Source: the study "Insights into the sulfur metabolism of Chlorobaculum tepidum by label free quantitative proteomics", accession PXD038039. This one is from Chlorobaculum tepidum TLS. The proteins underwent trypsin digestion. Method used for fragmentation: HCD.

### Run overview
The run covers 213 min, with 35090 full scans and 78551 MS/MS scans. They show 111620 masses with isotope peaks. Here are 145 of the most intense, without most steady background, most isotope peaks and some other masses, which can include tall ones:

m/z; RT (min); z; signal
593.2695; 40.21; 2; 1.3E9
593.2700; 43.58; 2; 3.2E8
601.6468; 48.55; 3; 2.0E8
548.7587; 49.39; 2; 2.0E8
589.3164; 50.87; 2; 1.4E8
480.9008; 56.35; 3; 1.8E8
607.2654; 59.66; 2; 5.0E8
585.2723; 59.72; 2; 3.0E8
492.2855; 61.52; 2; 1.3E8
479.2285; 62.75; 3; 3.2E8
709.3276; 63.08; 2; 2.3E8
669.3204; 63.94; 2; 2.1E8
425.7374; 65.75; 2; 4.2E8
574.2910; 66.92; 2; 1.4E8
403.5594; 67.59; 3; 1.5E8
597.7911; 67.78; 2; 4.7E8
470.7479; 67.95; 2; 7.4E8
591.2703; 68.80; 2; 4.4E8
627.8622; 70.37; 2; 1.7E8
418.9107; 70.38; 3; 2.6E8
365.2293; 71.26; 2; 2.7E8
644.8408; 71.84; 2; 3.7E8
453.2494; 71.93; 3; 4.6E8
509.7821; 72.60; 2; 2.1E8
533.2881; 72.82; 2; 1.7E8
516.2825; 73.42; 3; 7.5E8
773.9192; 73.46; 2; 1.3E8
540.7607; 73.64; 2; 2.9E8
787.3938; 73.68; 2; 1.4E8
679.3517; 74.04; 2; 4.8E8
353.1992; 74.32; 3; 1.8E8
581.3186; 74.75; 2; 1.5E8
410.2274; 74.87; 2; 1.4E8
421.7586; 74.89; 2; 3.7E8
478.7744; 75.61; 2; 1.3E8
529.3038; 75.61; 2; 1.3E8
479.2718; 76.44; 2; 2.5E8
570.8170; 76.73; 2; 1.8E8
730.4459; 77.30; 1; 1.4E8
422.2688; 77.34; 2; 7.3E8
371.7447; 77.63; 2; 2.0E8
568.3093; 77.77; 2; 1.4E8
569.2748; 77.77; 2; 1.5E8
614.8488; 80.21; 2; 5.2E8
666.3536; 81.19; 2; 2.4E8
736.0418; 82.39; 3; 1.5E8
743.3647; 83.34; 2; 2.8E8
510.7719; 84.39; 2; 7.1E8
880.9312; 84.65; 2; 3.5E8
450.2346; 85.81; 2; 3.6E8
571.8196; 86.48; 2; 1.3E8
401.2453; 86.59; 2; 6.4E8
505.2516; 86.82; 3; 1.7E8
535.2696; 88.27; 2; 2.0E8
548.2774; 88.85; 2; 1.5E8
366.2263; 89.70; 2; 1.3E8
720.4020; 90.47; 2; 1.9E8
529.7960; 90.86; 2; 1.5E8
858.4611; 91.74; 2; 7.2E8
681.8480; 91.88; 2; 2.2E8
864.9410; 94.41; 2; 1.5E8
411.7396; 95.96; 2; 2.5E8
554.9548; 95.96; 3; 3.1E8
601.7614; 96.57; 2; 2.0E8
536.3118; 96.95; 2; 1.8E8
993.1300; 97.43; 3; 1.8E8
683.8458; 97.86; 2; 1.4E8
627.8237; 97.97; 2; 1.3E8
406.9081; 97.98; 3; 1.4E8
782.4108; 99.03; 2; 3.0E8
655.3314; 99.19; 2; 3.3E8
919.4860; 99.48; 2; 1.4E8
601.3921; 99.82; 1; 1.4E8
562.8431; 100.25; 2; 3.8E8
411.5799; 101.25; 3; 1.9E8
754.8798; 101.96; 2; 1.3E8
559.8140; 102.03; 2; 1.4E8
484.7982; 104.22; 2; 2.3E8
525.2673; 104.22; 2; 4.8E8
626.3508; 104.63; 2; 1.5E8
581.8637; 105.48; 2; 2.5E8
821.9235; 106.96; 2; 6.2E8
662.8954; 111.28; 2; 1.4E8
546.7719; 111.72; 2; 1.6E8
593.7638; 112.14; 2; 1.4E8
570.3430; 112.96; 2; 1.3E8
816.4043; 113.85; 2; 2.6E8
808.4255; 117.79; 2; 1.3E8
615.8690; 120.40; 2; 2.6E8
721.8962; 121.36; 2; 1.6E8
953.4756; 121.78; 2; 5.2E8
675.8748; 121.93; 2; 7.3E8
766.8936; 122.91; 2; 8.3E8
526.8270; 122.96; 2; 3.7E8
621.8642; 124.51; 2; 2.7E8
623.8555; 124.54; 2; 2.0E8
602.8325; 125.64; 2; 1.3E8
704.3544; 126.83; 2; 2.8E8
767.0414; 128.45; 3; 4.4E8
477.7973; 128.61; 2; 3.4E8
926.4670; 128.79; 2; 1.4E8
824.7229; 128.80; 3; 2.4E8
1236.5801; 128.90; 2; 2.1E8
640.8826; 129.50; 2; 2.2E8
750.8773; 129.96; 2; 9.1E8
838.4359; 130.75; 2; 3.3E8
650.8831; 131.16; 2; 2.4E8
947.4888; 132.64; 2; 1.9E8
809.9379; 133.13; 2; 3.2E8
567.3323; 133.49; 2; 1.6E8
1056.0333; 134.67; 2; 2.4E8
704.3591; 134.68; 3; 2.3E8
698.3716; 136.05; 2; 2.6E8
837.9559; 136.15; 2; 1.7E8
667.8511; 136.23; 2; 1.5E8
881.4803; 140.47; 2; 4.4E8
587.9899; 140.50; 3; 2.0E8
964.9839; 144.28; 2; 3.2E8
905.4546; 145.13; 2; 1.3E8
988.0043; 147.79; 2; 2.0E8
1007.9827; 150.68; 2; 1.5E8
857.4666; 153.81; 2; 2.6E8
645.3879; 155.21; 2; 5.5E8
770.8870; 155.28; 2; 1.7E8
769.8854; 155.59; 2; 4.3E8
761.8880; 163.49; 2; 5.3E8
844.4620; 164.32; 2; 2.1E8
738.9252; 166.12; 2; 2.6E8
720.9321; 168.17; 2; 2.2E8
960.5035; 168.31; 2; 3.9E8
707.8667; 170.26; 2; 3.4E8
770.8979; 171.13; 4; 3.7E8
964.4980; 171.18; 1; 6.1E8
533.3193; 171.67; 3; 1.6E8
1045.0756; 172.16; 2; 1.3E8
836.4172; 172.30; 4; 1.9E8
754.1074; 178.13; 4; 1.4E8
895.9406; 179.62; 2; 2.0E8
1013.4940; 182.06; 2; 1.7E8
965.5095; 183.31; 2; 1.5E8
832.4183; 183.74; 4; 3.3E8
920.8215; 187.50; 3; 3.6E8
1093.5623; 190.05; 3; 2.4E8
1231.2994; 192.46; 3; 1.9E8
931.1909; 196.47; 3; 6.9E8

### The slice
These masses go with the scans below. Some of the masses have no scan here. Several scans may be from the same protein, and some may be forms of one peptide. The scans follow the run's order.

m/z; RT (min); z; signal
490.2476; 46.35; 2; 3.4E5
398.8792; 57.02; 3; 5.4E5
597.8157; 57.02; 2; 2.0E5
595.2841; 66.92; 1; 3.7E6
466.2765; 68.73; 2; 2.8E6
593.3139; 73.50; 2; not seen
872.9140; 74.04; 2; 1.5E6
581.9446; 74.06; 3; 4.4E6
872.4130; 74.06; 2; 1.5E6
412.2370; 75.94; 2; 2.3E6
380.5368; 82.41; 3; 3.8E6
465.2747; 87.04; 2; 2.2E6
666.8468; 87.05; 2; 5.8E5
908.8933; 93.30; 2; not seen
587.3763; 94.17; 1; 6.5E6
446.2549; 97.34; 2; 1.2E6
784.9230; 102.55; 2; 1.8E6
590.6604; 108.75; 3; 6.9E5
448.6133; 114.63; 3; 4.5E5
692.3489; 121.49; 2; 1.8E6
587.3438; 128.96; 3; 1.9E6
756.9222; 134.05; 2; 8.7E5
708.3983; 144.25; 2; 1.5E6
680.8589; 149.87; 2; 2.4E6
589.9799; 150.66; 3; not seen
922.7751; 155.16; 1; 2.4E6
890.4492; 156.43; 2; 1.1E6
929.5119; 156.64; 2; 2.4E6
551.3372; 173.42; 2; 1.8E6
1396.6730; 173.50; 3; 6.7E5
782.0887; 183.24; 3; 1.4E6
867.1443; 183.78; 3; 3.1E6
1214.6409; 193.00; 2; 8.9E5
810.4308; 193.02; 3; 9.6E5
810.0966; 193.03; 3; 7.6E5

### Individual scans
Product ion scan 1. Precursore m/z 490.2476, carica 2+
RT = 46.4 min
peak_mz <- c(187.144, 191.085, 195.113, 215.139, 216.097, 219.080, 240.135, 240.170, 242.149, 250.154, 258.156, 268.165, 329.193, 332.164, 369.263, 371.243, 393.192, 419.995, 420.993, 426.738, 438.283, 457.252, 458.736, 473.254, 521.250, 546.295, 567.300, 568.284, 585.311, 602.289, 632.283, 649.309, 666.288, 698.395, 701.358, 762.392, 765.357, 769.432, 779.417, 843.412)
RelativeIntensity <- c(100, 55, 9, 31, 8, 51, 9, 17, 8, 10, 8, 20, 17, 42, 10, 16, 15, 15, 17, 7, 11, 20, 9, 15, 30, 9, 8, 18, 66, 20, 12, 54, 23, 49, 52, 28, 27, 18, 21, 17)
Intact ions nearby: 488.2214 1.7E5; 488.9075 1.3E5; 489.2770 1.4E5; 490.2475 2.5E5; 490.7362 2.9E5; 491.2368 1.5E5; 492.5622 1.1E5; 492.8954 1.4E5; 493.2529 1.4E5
Potential peptides:
* TIVGM[+15.9949]TADR, very likely, 90%
Fragment matches: 187.144 a2 | 701.358 y7-CH4SO | 215.139 b2 | 765.357 y7 | 666.288 y6 | 602.289 y6-CH4SO
Further peaks fit a co-eluting peptide: M[+15.9949]AIQQAM[+15.9949]R (2+, m/z 490.74): 219.080 b2 | 332.164 b3 | 393.192 y3 | 521.250 y4 | 649.309 y5 | 762.392 y6

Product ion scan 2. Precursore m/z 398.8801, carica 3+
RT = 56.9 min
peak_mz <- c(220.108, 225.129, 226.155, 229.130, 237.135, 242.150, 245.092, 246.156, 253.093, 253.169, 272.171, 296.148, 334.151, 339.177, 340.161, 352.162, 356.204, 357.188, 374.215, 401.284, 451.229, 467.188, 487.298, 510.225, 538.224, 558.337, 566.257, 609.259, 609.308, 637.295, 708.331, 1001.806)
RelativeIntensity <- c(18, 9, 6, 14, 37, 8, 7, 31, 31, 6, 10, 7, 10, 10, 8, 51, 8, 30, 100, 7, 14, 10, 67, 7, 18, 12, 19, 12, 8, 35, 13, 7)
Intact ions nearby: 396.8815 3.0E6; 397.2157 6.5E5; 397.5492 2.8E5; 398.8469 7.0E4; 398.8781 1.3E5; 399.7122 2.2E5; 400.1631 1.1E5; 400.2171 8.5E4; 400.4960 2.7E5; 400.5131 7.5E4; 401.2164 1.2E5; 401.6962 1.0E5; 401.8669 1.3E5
Potential peptides:
* VHDVDAAIQAR, near certain, 99%
Fragment matches: 374.215 y3 | 487.298 y4 | 352.162 b3 | 237.135 b2 | 637.295 b6 | 246.156 y2 | 253.093 int. HD | 357.188 y3-NH3 | 566.257 b5 | 451.229 b4 | 229.130 y2-NH3 | 708.331 b7 | 558.337 y5 | 467.188 int. HDVD | 334.151 b3-H2O | 356.204 y3-H2O | 242.150 int. IQ

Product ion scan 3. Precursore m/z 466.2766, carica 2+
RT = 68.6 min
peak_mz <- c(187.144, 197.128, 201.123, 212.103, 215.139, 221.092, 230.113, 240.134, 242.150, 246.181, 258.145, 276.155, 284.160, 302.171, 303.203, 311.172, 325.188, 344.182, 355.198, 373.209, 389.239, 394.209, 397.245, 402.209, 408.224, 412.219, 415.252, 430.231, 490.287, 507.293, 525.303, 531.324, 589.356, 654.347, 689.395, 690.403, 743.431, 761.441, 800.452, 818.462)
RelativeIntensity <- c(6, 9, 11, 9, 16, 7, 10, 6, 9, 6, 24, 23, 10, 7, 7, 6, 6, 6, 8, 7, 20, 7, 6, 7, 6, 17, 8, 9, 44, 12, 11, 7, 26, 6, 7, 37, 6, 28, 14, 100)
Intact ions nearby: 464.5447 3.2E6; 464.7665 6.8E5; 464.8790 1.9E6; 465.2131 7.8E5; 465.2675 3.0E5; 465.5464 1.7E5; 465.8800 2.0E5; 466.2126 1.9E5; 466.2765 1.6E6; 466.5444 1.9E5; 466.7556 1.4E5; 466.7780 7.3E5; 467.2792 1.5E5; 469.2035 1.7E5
Potential peptides:
* LGATVTIEK, near certain, 99%
Fragment matches: 818.462 y8 | 490.287 y4 | 690.403 y6 | 761.441 y7 | 589.356 y5 | 258.145 y2-H2O | 276.155 y2 | 389.239 y3 | 215.139 int. TI | 800.452 y8-H2O | 201.123 int. TV | 525.303 b6-H2O | 230.113 int. GAT | 284.160 int. TVT-H2O | 242.150 b3 | 212.103 int. GAT-H2O | 197.128 int. TI-H2O | 415.252 int. TVTI | 302.171 int. TVT | 373.209 int. ATVT | 325.188 b4-H2O | 187.144 int. TI-CO | 344.182 int. TIE | 743.431 y7-H2O

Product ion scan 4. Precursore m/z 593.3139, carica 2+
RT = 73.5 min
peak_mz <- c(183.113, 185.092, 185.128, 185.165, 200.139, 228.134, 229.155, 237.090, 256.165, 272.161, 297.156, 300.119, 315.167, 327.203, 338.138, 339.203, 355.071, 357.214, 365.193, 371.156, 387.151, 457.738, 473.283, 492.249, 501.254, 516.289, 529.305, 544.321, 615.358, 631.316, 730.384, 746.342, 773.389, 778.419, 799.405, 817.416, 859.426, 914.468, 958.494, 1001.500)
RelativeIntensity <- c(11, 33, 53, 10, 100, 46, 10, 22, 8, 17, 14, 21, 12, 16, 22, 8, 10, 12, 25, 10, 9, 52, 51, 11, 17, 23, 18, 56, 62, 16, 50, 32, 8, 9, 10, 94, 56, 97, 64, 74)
Potential peptides:
* AISPSDAAGGLAR, near certain, 99%
Fragment matches: 914.468 y10 | 817.416 y9 | 1001.500 y11 | 615.358 y7 | 544.321 y6 | 185.128 b2 | 457.738 y10^2+ | 473.283 y5 | 730.384 y8 | 185.092 int. SP | 300.119 int. PSD | 272.161 b3 | 501.254 y11^2+ | 492.249 y11-H2O^2+ | 371.156 int. PSDA | 799.405 y9-H2O | 387.151 int. SPSD
Further peaks fit a co-eluting peptide: NIVIDDNQVR (2+, m/z 593.31): 228.134 b2 | 327.203 b3 | 516.289 y4 | 631.316 y5 | 746.342 y6 | 859.426 y7 | 958.494 y8

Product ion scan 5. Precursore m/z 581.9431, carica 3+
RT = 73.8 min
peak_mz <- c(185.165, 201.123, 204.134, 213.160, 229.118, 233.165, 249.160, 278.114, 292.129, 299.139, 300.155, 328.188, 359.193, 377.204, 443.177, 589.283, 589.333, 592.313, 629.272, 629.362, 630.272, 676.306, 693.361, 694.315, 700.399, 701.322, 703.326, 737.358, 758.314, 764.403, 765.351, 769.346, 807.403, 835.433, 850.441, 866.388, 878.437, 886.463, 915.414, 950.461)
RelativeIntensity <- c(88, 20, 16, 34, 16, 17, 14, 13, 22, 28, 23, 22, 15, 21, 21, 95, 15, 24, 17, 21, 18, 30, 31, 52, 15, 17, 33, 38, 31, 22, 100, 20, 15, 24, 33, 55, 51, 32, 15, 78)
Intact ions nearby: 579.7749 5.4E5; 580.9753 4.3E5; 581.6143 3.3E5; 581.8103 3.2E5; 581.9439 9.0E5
Potential peptides:
* DRYTASAIYNPDTEK, very likely, 90%
Fragment matches: 765.351 b7 | 589.283 y5 | 866.388 y7 | 694.315 b6 | 878.437 b8 | 737.358 a7 | 850.441 a8 | 703.326 y6 | 676.306 b6-H2O | 377.204 y3 | 443.177 int. PDTE | 359.193 y3-H2O
Further peaks fit a co-eluting peptide: VLDAATGQM[+15.9949]LK (2+, m/z 581.81): 213.160 b2 | 328.188 b3 | 592.313 y5 | 693.361 y6 | 835.433 y8 | 950.461 y9

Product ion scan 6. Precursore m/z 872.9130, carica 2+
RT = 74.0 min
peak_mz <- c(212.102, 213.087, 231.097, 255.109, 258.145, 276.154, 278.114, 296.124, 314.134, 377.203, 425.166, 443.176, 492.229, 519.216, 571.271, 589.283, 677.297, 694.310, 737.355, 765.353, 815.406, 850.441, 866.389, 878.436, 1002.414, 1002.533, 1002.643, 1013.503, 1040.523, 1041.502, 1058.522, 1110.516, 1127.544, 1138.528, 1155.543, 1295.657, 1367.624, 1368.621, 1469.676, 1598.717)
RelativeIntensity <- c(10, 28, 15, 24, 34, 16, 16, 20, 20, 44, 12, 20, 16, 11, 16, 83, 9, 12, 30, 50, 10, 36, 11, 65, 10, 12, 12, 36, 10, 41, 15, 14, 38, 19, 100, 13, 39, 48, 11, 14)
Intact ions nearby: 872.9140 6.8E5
Potential peptides:
* DRYTASAIYNPDTEK at M+1, near certain, 99%
Fragment matches: 1155.543 b10 | 589.283 y5 | 878.436 b8 | 765.353 b7 | 1368.621 b12 13C | 377.203 y3 | 1041.502 b9 | 1367.624 b12 | 1127.544 a10 | 850.441 a8 | 1013.503 a9 | 258.145 y2-H2O | 737.355 a7 | 213.087 int. PD | 255.109 b2-NH3 | 296.124 int. PDT-H2O | 443.176 int. PDTE | 314.134 int. PDT | 492.229 y4 | 278.114 int. YN | 276.154 y2 | 571.271 y5-H2O | 231.097 int. TE | 694.310 b6 | 519.216 b4-NH3 | 866.389 y7 | 212.102 int. NP

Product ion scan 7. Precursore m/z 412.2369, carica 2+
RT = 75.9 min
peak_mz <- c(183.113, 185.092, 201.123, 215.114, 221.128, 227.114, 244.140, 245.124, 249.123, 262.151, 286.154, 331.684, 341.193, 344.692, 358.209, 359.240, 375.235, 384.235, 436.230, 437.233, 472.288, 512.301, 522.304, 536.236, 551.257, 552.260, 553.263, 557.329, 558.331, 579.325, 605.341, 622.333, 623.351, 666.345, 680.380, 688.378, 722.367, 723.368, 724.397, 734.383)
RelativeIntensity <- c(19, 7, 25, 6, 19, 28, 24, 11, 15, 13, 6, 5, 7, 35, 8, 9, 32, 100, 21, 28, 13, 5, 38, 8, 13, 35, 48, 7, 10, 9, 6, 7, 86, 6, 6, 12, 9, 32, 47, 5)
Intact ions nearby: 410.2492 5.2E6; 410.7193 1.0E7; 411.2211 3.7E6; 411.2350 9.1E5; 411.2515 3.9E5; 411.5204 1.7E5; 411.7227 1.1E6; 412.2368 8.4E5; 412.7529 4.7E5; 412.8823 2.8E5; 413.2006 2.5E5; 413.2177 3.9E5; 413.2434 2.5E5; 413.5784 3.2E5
Potential peptides:
* VTTFLSR, near certain, 99%
Fragment matches: 623.351 y5 | 724.397 y6 | 522.304 y4 | 375.235 y3 | 201.123 b2 | 244.140 y2-H2O | 183.113 b2-H2O | 262.151 y2 | 245.124 y2-NH3 | 358.209 y3-NH3 | 605.341 y5-H2O

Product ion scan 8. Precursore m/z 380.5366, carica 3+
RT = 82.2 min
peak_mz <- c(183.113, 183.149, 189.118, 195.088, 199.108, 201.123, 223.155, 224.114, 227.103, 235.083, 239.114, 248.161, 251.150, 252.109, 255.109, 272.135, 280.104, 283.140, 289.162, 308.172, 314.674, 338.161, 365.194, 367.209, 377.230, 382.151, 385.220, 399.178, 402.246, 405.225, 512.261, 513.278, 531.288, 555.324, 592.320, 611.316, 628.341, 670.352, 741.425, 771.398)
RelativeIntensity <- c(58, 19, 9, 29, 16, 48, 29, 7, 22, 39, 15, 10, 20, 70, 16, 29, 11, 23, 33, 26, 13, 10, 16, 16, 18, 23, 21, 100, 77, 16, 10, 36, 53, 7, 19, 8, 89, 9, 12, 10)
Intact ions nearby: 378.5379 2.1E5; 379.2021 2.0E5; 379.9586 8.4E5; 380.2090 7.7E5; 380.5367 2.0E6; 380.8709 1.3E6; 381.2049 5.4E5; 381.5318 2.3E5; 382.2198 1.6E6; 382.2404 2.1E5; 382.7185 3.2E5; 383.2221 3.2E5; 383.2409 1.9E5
Potential peptides:
* FNHIPELNR, near certain, 99%
Fragment matches: 399.178 b3 | 628.341 y5 | 402.246 y3 | 252.109 int. NH | 531.288 y4 | 513.278 y4-H2O | 289.162 y2 | 272.135 y2-NH3 | 223.155 int. HI-CO | 382.151 b3-NH3 | 227.103 int. PE | 385.220 y3-NH3 | 251.150 int. HI | 199.108 int. PE-CO | 365.194 int. NHI | 314.674 y5^2+ | 741.425 y6 | 512.261 b4 | 611.316 y5-NH3 | 224.114 int. NH-CO

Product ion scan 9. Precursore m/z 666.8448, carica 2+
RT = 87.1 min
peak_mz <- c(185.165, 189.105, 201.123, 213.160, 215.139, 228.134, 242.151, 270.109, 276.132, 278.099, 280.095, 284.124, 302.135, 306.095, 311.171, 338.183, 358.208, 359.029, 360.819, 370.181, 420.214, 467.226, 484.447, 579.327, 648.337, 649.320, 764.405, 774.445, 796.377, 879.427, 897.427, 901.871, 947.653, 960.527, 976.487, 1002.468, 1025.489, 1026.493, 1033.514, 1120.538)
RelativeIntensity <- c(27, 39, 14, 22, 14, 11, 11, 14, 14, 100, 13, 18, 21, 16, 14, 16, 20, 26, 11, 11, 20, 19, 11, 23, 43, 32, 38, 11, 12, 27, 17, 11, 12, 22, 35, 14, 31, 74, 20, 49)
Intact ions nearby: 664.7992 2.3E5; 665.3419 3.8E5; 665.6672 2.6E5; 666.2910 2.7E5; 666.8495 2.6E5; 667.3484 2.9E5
Potential peptides:
* VLSGPDGQGTVFR, very likely, 90%
Fragment matches: 1120.538 y11 | 764.405 y7 | 976.487 y9 | 185.165 a2 | 879.427 y8 | 579.327 y5 | 213.160 b2 | 1033.514 y10 | 270.109 int. GPD

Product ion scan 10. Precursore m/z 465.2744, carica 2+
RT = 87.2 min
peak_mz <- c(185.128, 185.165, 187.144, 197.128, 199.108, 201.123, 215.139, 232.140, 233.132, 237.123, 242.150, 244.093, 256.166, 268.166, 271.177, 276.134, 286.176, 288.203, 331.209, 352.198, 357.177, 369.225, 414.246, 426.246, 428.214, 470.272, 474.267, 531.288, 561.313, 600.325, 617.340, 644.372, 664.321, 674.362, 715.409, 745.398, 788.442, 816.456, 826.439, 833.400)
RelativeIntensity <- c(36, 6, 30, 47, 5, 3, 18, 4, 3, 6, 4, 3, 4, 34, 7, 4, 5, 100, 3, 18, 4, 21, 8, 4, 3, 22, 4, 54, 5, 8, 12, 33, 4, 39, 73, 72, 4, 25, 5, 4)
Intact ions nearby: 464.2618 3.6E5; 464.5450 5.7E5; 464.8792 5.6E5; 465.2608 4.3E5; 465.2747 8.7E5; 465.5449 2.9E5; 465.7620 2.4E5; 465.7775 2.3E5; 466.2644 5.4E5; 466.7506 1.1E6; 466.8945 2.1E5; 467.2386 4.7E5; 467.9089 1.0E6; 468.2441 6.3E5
Potential peptides:
* LTALGADIR, near certain, 99%
Fragment matches: 288.203 y2 | 715.409 y7 | 531.288 y5 | 197.128 b2-H2O | 185.128 int. AL | 268.166 b3-H2O | 644.372 y6 | 187.144 a2 | 816.456 y8 | 215.139 b2 | 271.177 y2-NH3 | 286.176 b3 | 357.177 int. LGAD | 474.267 y4 | 242.150 int. ALG | 244.093 int. GAD

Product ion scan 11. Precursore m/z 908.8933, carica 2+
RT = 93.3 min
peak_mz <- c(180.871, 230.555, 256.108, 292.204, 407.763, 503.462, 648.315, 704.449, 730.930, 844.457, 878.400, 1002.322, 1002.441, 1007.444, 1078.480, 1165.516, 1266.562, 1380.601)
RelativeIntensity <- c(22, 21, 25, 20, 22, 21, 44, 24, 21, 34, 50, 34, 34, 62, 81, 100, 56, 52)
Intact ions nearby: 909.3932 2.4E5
Potential peptides:
* WSYNTSAETEEVMNR, near certain, 99%
Fragment matches: 1165.516 y10 | 1078.480 y9 | 1007.444 y8 | 1266.562 y11 | 1380.601 y12 | 878.400 y7 | 648.315 y5 | 256.108 b2-H2O

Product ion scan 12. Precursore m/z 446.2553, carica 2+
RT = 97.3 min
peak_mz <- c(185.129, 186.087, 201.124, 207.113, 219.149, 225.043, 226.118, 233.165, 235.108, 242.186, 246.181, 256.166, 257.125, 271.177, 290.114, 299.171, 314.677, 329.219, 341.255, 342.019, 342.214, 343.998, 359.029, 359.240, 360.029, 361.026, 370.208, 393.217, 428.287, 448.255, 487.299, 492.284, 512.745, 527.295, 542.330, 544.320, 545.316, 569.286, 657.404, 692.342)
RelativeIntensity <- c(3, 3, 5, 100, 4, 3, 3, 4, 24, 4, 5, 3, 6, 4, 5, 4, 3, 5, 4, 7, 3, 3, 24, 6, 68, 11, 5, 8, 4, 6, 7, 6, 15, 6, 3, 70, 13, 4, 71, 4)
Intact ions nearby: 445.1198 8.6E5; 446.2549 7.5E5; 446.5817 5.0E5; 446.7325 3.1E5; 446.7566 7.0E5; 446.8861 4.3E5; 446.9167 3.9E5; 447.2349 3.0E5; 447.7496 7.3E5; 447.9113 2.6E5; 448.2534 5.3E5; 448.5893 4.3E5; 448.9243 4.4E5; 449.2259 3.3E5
Potential peptides:
* SFLGQAIR, near certain, 99%
Fragment matches: 207.113 a2 | 657.404 y6 | 544.320 y5 | 235.108 b2 | 487.299 y4 | 257.125 int. GQA | 359.240 y3 | 527.295 y5-NH3 | 370.208 int. LGQA | 299.171 int. LGQ | 271.177 y2-NH3 | 185.129 int. AI | 186.087 int. GQ | 342.214 y3-NH3

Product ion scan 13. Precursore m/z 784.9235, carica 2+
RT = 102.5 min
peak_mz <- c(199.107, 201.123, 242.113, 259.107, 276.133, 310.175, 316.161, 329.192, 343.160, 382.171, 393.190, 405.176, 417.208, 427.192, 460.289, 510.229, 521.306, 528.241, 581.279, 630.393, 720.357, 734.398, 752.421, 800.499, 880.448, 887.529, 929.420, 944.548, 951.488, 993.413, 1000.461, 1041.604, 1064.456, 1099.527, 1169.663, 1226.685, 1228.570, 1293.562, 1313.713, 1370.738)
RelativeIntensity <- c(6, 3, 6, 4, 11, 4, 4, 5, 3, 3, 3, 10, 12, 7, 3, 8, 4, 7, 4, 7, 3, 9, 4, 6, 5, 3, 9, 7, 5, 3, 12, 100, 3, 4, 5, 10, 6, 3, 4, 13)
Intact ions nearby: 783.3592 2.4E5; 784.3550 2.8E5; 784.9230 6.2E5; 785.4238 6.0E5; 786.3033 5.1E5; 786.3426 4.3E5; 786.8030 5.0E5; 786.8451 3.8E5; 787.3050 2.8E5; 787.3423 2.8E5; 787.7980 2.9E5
Potential peptides:
* TPGSGQPGSGLGLTIAR, near certain, 99%
Fragment matches: 1041.604 y11 | 1370.738 y15 | 1226.685 y13 | 734.398 y16^2+ | 510.229 b6-H2O | 944.548 y10 | 630.393 y6 | 427.192 int. PGSGQ | 528.241 b6 | 800.499 y8 | 199.107 b2 | 242.113 int. PGS | 1169.663 y12 | 521.306 y11^2+ | 1313.713 y14 | 887.529 y9 | 343.160 b4 | 382.171 b5-H2O | 460.289 y4

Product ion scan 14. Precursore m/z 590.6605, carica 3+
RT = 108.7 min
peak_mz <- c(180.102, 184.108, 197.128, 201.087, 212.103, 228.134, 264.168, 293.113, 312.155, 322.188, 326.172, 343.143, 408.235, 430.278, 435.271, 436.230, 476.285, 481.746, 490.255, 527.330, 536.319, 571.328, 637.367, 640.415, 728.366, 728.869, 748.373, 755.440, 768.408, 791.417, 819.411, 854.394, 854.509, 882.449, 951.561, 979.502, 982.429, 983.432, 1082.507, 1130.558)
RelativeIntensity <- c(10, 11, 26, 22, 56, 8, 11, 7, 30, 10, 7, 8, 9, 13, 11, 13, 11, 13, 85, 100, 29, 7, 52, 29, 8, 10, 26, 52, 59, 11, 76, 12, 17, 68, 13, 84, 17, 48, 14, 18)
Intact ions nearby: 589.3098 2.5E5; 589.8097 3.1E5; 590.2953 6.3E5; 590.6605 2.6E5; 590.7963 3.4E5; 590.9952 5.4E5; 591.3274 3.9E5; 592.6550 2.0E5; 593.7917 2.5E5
Potential peptides:
* VQAHPSGAAPVDLPALAR, near certain, 99%
Fragment matches: 527.330 y5 | 819.411 b9 | 755.440 y7 | 312.155 int. PVD | 640.415 y6 | 748.373 b8 | 1130.558 b12 | 854.509 y8 | 436.230 b4 | 430.278 y4 | 951.561 y9 | 264.168 y5^2+ | 476.285 y9^2+ | 791.417 a9 | 408.235 a4 | 228.134 b2 | 326.172 int. DLP
Further peaks fit a co-eluting peptide: AEPNMTTIFR (2+, m/z 590.30): 201.087 b2 | 322.188 y2 | 435.271 y3 | 536.319 y4 | 637.367 y5 | 768.408 y6 | 882.449 y7 | 979.502 y8

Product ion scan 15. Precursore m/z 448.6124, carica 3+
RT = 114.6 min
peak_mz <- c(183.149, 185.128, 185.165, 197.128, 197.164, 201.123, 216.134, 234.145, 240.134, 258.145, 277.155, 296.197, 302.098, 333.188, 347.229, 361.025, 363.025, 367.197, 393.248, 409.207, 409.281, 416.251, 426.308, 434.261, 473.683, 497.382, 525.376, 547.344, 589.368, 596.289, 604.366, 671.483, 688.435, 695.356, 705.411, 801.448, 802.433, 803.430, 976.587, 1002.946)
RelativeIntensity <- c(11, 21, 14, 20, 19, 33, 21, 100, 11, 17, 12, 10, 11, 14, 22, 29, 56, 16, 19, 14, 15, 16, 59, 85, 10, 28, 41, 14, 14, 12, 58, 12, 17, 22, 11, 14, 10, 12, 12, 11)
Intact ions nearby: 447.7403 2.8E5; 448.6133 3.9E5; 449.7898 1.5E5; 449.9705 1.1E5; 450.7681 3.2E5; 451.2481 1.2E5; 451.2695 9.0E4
Potential peptides:
* KLALVNTGISISK, near certain, 99%
Fragment matches: 234.145 y2 | 434.261 y4 | 426.308 b4 | 604.366 y6 | 525.376 b5 | 201.123 int. IS | 497.382 a5 | 347.229 y3 | 185.128 int. LA | 216.134 y2-H2O | 258.145 int. GIS | 416.251 y4-H2O | 409.281 b4-NH3 | 547.344 y5 | 801.448 y8-H2O | 240.134 int. GIS-H2O | 705.411 y7 | 802.433 y8-NH3 | 296.197 b3-NH3

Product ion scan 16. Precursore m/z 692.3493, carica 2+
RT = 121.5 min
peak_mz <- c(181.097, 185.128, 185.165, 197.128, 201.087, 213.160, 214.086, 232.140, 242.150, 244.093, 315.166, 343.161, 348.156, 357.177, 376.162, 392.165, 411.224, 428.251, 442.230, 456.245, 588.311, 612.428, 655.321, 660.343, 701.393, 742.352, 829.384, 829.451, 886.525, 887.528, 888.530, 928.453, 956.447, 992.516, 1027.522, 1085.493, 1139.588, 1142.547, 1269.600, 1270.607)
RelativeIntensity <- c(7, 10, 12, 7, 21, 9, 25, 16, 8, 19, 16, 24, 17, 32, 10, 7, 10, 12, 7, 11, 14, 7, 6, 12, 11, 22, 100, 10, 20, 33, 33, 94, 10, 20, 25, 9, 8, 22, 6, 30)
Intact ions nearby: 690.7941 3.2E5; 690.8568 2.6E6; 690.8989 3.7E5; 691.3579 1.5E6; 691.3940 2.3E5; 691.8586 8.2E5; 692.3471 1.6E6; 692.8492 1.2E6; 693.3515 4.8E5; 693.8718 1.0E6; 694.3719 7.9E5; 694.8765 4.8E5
Potential peptides:
* IGADVVSSYVW[+31.9898]R, very likely, 85%
* something else, long shot, 15%
Fragment matches: 829.384 y6 | 928.453 y7 | 357.177 b4 | 1270.607 y11 | 1027.522 y8 | 343.161 int. GADV | 742.352 y5 | 1142.547 y9 | 244.093 int. GAD | 428.251 a5 | 456.245 b5 | 376.162 y2-NH3 | 242.150 b3 | 655.321 y4

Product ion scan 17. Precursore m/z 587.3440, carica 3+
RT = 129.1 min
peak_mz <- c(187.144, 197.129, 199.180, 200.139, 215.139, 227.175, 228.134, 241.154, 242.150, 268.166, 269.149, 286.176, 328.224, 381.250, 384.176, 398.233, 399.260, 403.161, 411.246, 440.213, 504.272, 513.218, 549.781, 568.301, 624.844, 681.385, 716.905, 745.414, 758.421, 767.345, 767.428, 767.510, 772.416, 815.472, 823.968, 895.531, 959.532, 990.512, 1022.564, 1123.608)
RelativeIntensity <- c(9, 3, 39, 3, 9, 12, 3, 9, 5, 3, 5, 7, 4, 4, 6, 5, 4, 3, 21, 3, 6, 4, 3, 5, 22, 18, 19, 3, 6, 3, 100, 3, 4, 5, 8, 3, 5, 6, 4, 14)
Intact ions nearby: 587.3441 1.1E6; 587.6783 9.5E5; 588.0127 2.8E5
Potential peptides:
* LITAIIQPDRLDHVR, near certain, 99%
Fragment matches: 767.428 y13^2+ | 199.180 a2 | 624.844 y10^2+ | 411.246 y3 | 716.905 y12^2+ | 681.385 y11^2+ | 227.175 b2 | 187.144 int. IT-CO | 215.139 int. IT | 823.968 y14^2+ | 286.176 int. ITA | 990.512 y8-NH3 | 758.421 y13-H2O^2+ | 504.272 y8^2+ | 398.233 y6^2+ | 568.301 y9^2+ | 242.150 int. IQ | 328.224 b3 | 399.260 b4 | 381.250 b4-H2O | 197.129 int. IT-H2O | 268.166 int. ITA-H2O

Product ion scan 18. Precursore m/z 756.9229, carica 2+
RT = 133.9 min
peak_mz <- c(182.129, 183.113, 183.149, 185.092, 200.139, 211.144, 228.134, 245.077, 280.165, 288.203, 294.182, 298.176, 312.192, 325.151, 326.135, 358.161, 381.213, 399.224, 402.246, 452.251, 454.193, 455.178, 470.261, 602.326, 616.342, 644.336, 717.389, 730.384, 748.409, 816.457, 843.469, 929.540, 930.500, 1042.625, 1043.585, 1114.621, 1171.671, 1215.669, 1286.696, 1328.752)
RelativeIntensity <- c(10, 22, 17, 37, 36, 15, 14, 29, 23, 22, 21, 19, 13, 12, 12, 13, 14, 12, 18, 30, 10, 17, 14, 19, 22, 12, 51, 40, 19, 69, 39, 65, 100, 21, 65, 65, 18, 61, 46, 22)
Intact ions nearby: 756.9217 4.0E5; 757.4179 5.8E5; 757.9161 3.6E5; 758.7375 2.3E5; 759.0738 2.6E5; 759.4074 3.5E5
Potential peptides:
* SPLTALSLQAENLR, near certain, 99%
Fragment matches: 930.500 y8 | 1114.621 y10 | 1043.585 y9 | 1215.669 y11 | 730.384 y6 | 843.469 y7 | 185.092 b2 | 452.251 b5-H2O | 280.165 b3-H2O | 1328.752 y12 | 288.203 y2 | 294.182 int. PLT-H2O | 298.176 b3 | 602.326 y5 | 748.409 prec-NH3^2+ | 402.246 y3 | 183.149 int. PL-CO | 211.144 int. PL | 381.213 b4-H2O | 470.261 b5 | 312.192 int. PLT | 399.224 b4
Further peaks fit a co-eluting peptide: QVDELLVTAEQLR (2+, m/z 757.41): 228.134 b2 | 616.342 y5 | 717.389 y6 | 816.457 y7 | 929.540 y8 | 1042.625 y9 | 1171.671 y10 | 1286.696 y11

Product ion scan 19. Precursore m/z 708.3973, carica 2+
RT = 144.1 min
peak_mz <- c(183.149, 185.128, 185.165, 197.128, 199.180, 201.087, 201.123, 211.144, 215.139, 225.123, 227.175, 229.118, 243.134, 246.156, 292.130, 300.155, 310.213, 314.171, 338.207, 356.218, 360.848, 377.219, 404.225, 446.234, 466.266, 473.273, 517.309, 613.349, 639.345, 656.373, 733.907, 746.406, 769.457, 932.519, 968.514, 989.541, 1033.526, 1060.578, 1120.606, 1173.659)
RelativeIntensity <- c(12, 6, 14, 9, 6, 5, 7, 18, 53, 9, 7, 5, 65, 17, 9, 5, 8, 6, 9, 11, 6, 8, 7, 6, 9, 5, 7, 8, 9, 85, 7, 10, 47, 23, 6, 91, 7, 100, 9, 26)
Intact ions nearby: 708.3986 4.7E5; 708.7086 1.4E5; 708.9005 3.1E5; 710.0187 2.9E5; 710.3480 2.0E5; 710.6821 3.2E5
Potential peptides:
* ELIAGYLPLAEAR, near certain, 99%
Fragment matches: 1060.578 y10 | 989.541 y9 | 656.373 y6 | 243.134 b2 | 215.139 a2 | 769.457 y7 | 1173.659 y11 | 932.519 y8 | 211.144 int. LP | 246.156 y2 | 183.149 int. LP-CO | 356.218 b3 | 225.123 b2-H2O | 639.345 y6-NH3 | 338.207 b3-H2O | 292.130 int. AGY | 466.266 b5-H2O | 227.175 int. LI | 446.234 y4 | 199.180 int. LI-CO | 314.171 int. LAE | 185.128 int. IA | 201.087 int. AE

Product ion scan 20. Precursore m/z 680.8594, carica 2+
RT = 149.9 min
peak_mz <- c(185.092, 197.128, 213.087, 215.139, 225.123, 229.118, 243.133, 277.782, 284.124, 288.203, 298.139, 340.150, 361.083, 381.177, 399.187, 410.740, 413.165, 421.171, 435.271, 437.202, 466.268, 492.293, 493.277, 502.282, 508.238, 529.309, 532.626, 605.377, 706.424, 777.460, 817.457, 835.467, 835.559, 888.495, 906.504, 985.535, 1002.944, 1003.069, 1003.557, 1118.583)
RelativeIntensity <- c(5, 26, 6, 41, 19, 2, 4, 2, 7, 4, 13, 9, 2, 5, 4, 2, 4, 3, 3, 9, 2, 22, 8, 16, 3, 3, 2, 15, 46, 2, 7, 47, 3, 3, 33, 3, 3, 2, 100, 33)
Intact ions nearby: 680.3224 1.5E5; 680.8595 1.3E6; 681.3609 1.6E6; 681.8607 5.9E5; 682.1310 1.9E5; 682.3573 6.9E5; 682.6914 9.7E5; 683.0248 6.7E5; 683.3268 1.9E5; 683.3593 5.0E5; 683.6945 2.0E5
Potential peptides:
* EIDPAETLGFLR, near certain, 99%
Fragment matches: 1003.557 y9 | 835.467 y7 | 706.424 y6 | 215.139 a2 | 1118.583 y10 | 906.504 y8 | 492.293 y4 | 225.123 b2-H2O | 502.282 y9^2+ | 605.377 y5 | 298.139 int. PAE | 437.202 b4-H2O | 340.150 b3-H2O | 493.277 y9-H2O^2+ | 817.457 y7-H2O | 284.124 int. DPA | 213.087 int. DP | 185.092 int. DP-CO | 288.203 y2 | 413.165 int. DPAE | 243.133 b2 | 399.187 int. PAET | 508.238 b5-H2O | 435.271 y3 | 888.495 y8-H2O | 229.118 int. ID

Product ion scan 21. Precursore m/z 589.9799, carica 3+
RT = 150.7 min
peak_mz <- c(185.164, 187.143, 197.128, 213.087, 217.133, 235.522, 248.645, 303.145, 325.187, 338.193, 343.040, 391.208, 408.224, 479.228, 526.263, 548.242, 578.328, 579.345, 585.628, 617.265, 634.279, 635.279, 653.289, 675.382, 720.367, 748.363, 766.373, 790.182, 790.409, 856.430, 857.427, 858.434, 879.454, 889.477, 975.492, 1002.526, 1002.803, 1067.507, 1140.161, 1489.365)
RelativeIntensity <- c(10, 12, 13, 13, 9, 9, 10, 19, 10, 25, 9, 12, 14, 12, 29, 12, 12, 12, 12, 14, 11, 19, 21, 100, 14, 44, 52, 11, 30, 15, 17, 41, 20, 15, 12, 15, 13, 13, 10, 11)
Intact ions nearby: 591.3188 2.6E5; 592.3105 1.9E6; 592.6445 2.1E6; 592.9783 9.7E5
Potential peptides:
* EHGIESIIVDPGLGFGK, very likely, 90%
Fragment matches: 675.382 y7 | 766.373 b7 | 748.363 b7-H2O | 790.409 y8 | 338.193 y7^2+ | 653.289 b6 | 879.454 b8 | 635.279 b6-H2O | 889.477 y9 | 408.224 y4 | 213.087 int. DP | 578.328 y6 | 548.242 b5-H2O | 325.187 int. PGLG

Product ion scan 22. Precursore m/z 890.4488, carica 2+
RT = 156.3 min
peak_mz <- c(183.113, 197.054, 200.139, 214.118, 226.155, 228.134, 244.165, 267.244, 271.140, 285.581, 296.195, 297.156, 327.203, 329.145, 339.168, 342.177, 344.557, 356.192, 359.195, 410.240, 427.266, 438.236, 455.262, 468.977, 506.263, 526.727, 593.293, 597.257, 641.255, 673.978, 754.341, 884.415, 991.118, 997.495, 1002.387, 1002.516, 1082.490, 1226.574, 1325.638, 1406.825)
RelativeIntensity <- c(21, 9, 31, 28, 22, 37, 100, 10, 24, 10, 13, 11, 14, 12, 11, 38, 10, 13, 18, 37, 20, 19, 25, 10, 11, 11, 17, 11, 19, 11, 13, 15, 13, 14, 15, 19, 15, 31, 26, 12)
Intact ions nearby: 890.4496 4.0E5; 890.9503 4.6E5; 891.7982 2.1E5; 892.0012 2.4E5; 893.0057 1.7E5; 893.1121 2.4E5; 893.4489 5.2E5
Potential peptides:
* AGVNIVNDISGFSFDPK, near certain, 99%
Fragment matches: 244.165 y2 | 342.177 b4 | 228.134 b3 | 200.139 a3 | 1226.574 y11 | 214.118 int. VN | 1325.638 y12 | 455.262 b5 | 271.140 int. GVN | 226.155 y2-H2O | 427.266 a5 | 438.236 b5-NH3 | 359.195 y3 | 593.293 y5 | 884.415 y8 | 997.495 y9 | 327.203 int. VNI | 329.145 int. VND | 506.263 y4

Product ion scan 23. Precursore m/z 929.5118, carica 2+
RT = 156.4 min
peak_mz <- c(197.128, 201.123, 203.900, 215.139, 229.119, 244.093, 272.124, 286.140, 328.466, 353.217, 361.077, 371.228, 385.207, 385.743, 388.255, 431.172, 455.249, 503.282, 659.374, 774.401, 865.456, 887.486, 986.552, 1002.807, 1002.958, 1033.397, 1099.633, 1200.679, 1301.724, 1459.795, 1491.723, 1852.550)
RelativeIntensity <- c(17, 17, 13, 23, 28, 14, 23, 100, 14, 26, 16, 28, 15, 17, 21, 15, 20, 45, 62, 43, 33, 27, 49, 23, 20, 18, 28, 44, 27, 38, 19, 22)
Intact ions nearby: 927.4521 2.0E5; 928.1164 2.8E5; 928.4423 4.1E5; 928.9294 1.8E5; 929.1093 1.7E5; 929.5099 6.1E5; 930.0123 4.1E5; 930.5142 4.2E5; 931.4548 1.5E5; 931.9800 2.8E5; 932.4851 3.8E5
Potential peptides:
* IDGIGTTTLVIDGVDQLK, near certain, 99%
Fragment matches: 286.140 b3 | 659.374 y6 | 986.552 y9 | 503.282 y4 | 1200.679 y11 | 774.401 y7 | 1459.795 y14 | 229.119 b2 | 371.228 y3-NH3 | 1099.633 y10 | 1301.724 y12 | 887.486 y8 | 272.124 int. DGV | 215.139 int. TL | 388.255 y3 | 201.123 a2 | 197.128 int. TL-H2O | 385.207 int. VIDG | 244.093 int. DQ

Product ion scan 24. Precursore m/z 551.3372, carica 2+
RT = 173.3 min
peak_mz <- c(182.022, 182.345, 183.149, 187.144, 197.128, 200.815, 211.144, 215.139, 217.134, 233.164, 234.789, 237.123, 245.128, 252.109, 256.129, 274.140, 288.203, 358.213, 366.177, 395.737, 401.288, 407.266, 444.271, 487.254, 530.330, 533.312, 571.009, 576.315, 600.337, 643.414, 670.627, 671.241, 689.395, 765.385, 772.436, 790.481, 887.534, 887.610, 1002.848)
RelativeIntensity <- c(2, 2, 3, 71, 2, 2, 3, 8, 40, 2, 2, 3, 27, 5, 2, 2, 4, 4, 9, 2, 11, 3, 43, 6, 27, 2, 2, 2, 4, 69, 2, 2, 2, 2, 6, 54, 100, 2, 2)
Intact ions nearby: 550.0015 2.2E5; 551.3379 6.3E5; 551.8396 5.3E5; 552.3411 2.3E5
Potential peptides:
* TIPFIELLR, near certain, 99%
Fragment matches: 887.534 y7 | 187.144 a2 | 643.414 y5 | 790.481 y6 | 444.271 y7^2+ | 217.134 int. PF-CO | 530.330 y4 | 245.128 int. PF | 401.288 y3 | 215.139 b2 | 487.254 int. PFIE | 358.213 int. IPF | 288.203 y2 | 600.337 int. PFIEL | 183.149 int. IP-CO | 211.144 int. IP | 197.128 b2-H2O

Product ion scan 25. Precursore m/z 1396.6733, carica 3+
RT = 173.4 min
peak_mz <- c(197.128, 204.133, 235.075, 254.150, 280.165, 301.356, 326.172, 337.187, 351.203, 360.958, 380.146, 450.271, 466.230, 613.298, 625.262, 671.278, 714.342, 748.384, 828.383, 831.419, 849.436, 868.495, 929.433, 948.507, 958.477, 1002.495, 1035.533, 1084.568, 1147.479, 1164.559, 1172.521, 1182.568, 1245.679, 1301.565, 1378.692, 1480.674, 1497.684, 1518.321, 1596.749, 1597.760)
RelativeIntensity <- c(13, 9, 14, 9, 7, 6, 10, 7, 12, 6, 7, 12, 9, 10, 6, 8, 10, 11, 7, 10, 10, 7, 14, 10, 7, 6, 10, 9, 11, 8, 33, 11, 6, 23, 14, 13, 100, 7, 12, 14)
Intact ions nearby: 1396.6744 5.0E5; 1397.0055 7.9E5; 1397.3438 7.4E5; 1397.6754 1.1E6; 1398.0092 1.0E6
Potential peptides:
* YKEVDLTVSM[+15.9949]PVGPVTFAVTDYYVPVEGGETNTFDFGK, very likely, 90%
Fragment matches: 1497.684 y14 | 1172.521 y11 | 1301.565 y12 | 235.075 int. SM[+15.9949] | 1378.692 b12 | 1597.760 y15 13C | 929.433 y8 | 1480.674 y14-NH3 | 197.128 int. PV | 450.271 int. PVGPV | 1596.749 y15 | 351.203 y3 | 1182.568 b10 | 748.384 b6 | 326.172 int. PVE | 948.507 b8 | 1035.533 b9 | 613.298 y5 | 831.419 b7-H2O | 849.436 b7 | 714.342 y6 | 466.230 y4 | 204.133 y2 | 254.150 int. PVG | 1164.559 b10-H2O | 380.146 int. TDY | 828.383 y7

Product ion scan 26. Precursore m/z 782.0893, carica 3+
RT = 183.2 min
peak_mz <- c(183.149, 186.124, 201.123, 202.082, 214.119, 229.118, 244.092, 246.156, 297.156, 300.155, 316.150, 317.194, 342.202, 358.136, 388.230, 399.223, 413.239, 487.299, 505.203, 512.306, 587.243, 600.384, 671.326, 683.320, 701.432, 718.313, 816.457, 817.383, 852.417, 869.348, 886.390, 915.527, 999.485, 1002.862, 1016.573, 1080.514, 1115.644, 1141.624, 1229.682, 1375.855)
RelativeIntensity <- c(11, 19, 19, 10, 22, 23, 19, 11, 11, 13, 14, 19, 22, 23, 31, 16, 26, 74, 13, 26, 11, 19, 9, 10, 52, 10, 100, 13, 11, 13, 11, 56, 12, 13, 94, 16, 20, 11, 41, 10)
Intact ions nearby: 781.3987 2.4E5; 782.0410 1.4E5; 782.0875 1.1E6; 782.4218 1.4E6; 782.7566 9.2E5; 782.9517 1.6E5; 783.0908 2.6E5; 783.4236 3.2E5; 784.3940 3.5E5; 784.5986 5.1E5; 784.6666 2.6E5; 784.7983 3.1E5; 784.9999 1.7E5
Potential peptides:
* LDIAVNDQFVNVTVDTIVAAAR, near certain, 99%
Fragment matches: 816.457 y8 | 1016.573 y10 | 487.299 y5 | 915.527 y9 | 701.432 y7 | 1229.682 y12 | 388.230 y4 | 512.306 b5 | 413.239 b4 | 229.118 b2 | 358.136 int. NDQ | 214.119 int. VN | 342.202 b3 | 1115.644 y11 | 244.092 int. DQ | 600.384 y6 | 201.123 a2 | 317.194 y3 | 186.124 int. VN-CO | 399.223 int. DIAV | 316.150 int. TVD | 300.155 int. DIA | 505.203 int. NDQF | 999.485 b9-NH3 | 852.417 b8-NH3 | 246.156 y2

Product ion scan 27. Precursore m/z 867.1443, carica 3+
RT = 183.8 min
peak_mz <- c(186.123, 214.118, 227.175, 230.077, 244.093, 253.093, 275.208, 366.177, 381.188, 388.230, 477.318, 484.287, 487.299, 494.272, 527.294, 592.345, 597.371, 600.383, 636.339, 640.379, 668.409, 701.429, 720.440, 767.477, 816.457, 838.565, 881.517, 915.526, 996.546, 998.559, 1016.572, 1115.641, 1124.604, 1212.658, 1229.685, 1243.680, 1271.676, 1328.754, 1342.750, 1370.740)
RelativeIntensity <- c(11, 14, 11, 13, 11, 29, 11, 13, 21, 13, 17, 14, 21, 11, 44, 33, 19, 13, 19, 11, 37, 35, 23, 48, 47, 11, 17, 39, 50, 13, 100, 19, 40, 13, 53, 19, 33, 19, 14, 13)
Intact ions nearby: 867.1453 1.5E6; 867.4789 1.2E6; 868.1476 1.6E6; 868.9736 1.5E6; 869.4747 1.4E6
Relative to scan 26, the neutral mass is about 255.17 Da heavier. The peaks in common include scan 26's y5, y6, y7, y8, y9, y10, y11 and y12. Shifted by that mass: scan 26's b2 to 484.287 (b4 here), b3 to 597.371 (b5 here), b4 to 668.409 (b6 here), b5 to 767.477 (b7 here).
Potential peptides:
* VRLDIAVNDQFVNVTVDTIVAAAR, near certain, 99%
Fragment matches: 1016.572 y10 | 1229.685 y12 | 996.546 b9 | 767.477 b7 | 816.457 y8 | 1124.604 b10 | 915.526 y9 | 668.409 b6 | 701.429 y7 | 1271.676 b11 | 487.299 y5 | 1328.754 y13 | 1243.680 a11 | 1115.641 y11 | 597.371 b5 | 636.339 b11^2+ | 881.517 b8 | 214.118 int. VN | 484.287 b4 | 1342.750 a12 | 388.230 y4 | 998.559 y10-H2O | 1212.658 y12-NH3 | 1370.740 b12 | 230.077 int. ND | 600.383 y6 | 186.123 int. VN-CO | 244.093 int. DQ

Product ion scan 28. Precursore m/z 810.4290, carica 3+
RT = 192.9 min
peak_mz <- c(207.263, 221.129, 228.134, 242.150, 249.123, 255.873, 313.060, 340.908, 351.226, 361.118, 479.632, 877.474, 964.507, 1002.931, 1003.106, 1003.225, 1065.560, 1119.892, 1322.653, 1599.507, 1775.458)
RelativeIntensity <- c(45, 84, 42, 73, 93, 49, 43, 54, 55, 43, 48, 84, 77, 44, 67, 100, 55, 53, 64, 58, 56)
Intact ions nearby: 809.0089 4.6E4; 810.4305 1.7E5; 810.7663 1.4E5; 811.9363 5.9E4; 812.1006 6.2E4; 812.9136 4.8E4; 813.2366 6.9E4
Potential peptides:
* TFIQLLNYLGAETSFENNLLK at M+1, likely, 80%
* TFIQLLN[+0.9840]YLGAETSFENNLLK, long shot, 5%
Fragment matches (top candidate): 249.123 b2 | 221.129 a2 | 877.474 y7 | 964.507 y8 | 242.150 int. LGA | 1322.653 y12 | 1065.560 y9

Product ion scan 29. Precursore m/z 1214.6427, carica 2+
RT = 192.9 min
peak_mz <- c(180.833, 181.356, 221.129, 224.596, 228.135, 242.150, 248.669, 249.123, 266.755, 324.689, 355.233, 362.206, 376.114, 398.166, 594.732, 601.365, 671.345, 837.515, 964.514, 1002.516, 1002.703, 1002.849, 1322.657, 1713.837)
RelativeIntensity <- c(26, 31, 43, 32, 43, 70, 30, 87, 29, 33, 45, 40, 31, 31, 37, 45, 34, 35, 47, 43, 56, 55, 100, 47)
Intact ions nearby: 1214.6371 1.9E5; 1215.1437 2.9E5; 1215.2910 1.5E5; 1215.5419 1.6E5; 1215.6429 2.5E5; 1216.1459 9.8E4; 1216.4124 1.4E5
Potential peptides:
* TFIQLLNYLGAETSFENNLLK, very likely, 90%
Fragment matches: 1322.657 y12 | 249.123 b2 | 242.150 int. LGA | 964.514 y8 | 601.365 y5 | 355.233 int. IQL | 221.129 a2 | 362.206 b3

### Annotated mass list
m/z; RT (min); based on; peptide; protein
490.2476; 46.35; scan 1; TIVGM[+15.9949]TADR; Transporter, putative (Q8KDW0)
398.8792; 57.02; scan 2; VHDVDAAIQAR; folP
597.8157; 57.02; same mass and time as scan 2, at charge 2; VHDVDAAIQAR; folP
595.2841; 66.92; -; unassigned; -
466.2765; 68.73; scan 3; LGATVTIEK; murA
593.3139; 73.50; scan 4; AISPSDAAGGLAR; Transporter, putative (Q8KDW0)
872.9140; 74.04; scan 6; DRYTASAIYNPDTEK at M+1; Uncharacterized protein (Q8KDR1)
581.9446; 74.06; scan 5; DRYTASAIYNPDTEK; Uncharacterized protein (Q8KDR1)
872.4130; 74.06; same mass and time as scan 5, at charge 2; DRYTASAIYNPDTEK; Uncharacterized protein (Q8KDR1)
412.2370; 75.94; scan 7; VTTFLSR; folP
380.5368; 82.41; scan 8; FNHIPELNR; murA
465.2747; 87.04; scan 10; LTALGADIR; murA
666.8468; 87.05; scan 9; VLSGPDGQGTVFR; histidine kinase (Q8KFX5)
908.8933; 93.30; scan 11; WSYNTSAETEEVMNR; folP
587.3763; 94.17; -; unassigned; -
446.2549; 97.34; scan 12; SFLGQAIR; folP
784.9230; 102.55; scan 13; TPGSGQPGSGLGLTIAR; histidine kinase (Q8KFX5)
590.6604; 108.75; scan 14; VQAHPSGAAPVDLPALAR; histidine kinase (Q8KFX5)
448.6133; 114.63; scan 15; KLALVNTGISISK; Uncharacterized protein (Q8KDR1)
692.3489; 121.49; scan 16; IGADVVSSYVW[+31.9898]R; Uncharacterized protein (Q8KDR1)
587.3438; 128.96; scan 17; LITAIIQPDRLDHVR; P-II family protein (Q8KG34)
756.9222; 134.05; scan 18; SPLTALSLQAENLR; histidine kinase (Q8KFX5)
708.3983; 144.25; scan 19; ELIAGYLPLAEAR; histidine kinase (Q8KFX5)
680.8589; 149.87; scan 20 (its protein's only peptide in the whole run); EIDPAETLGFLR; Uncharacterized protein (Q8KFY0) (rests on one peptide)
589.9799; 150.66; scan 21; EHGIESIIVDPGLGFGK; folP
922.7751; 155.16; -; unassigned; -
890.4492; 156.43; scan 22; AGVNIVNDISGFSFDPK; folP
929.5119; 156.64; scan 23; IDGIGTTTLVIDGVDQLK; murA
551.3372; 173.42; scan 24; TIPFIELLR; folP
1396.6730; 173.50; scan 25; YKEVDLTVSM[+15.9949]PVGPVTFAVTDYYVPVEGGETNTFDFGK; Uncharacterized protein (Q8KDR1)
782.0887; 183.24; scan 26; LDIAVNDQFVNVTVDTIVAAAR; P-II family protein (Q8KG34)
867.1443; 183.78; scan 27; VRLDIAVNDQFVNVTVDTIVAAAR; P-II family protein (Q8KG34)
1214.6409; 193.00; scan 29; TFIQLLNYLGAETSFENNLLK; murA
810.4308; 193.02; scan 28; TFIQLLNYLGAETSFENNLLK at M+1 (uncertain); murA
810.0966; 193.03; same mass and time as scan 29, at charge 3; TFIQLLNYLGAETSFENNLLK; murA

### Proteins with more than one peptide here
- Scans 1 and 4: 2 peptides of Transporter, putative (CT0934, Q8KDW0). These scans cover residues 272-284 and 548-556 of its 558 residues.
- Scans 2, 7, 11, 12, 21, 22 and 24: 7 peptides of Dihydropteroate synthase (folP, Q8KBS7). These scans cover residues 96-104, 127-143, 169-190, 197-213, 243-250 and 283-293 of its 304 residues.
- Scans 3, 8, 10, 23, 28 and 29: 5 peptides of UDP-N-acetylglucosamine 1-carboxyvinyltransferase (murA, Q8KEX7). These scans cover residues 53-73, 134-142, 208-225, 334-342 and 408-416 of its 424 residues.
- Scans 5, 6, 15, 16 and 25: 4 peptides of Uncharacterized protein (CT0984, Q8KDR1). These scans cover residues 31-42, 88-125 and 194-221 of its 230 residues.
- Scans 9, 13, 14, 18 and 19: 5 peptides of histidine kinase (CT0195, Q8KFX5). These scans cover residues 238-251, 286-316, 395-411 and 423-435 of its 444 residues.
- Scans 17, 26 and 27: 3 peptides of P-II family protein (CT0134, Q8KG34). These scans cover residues 3-17 and 58-81 of its 113 residues.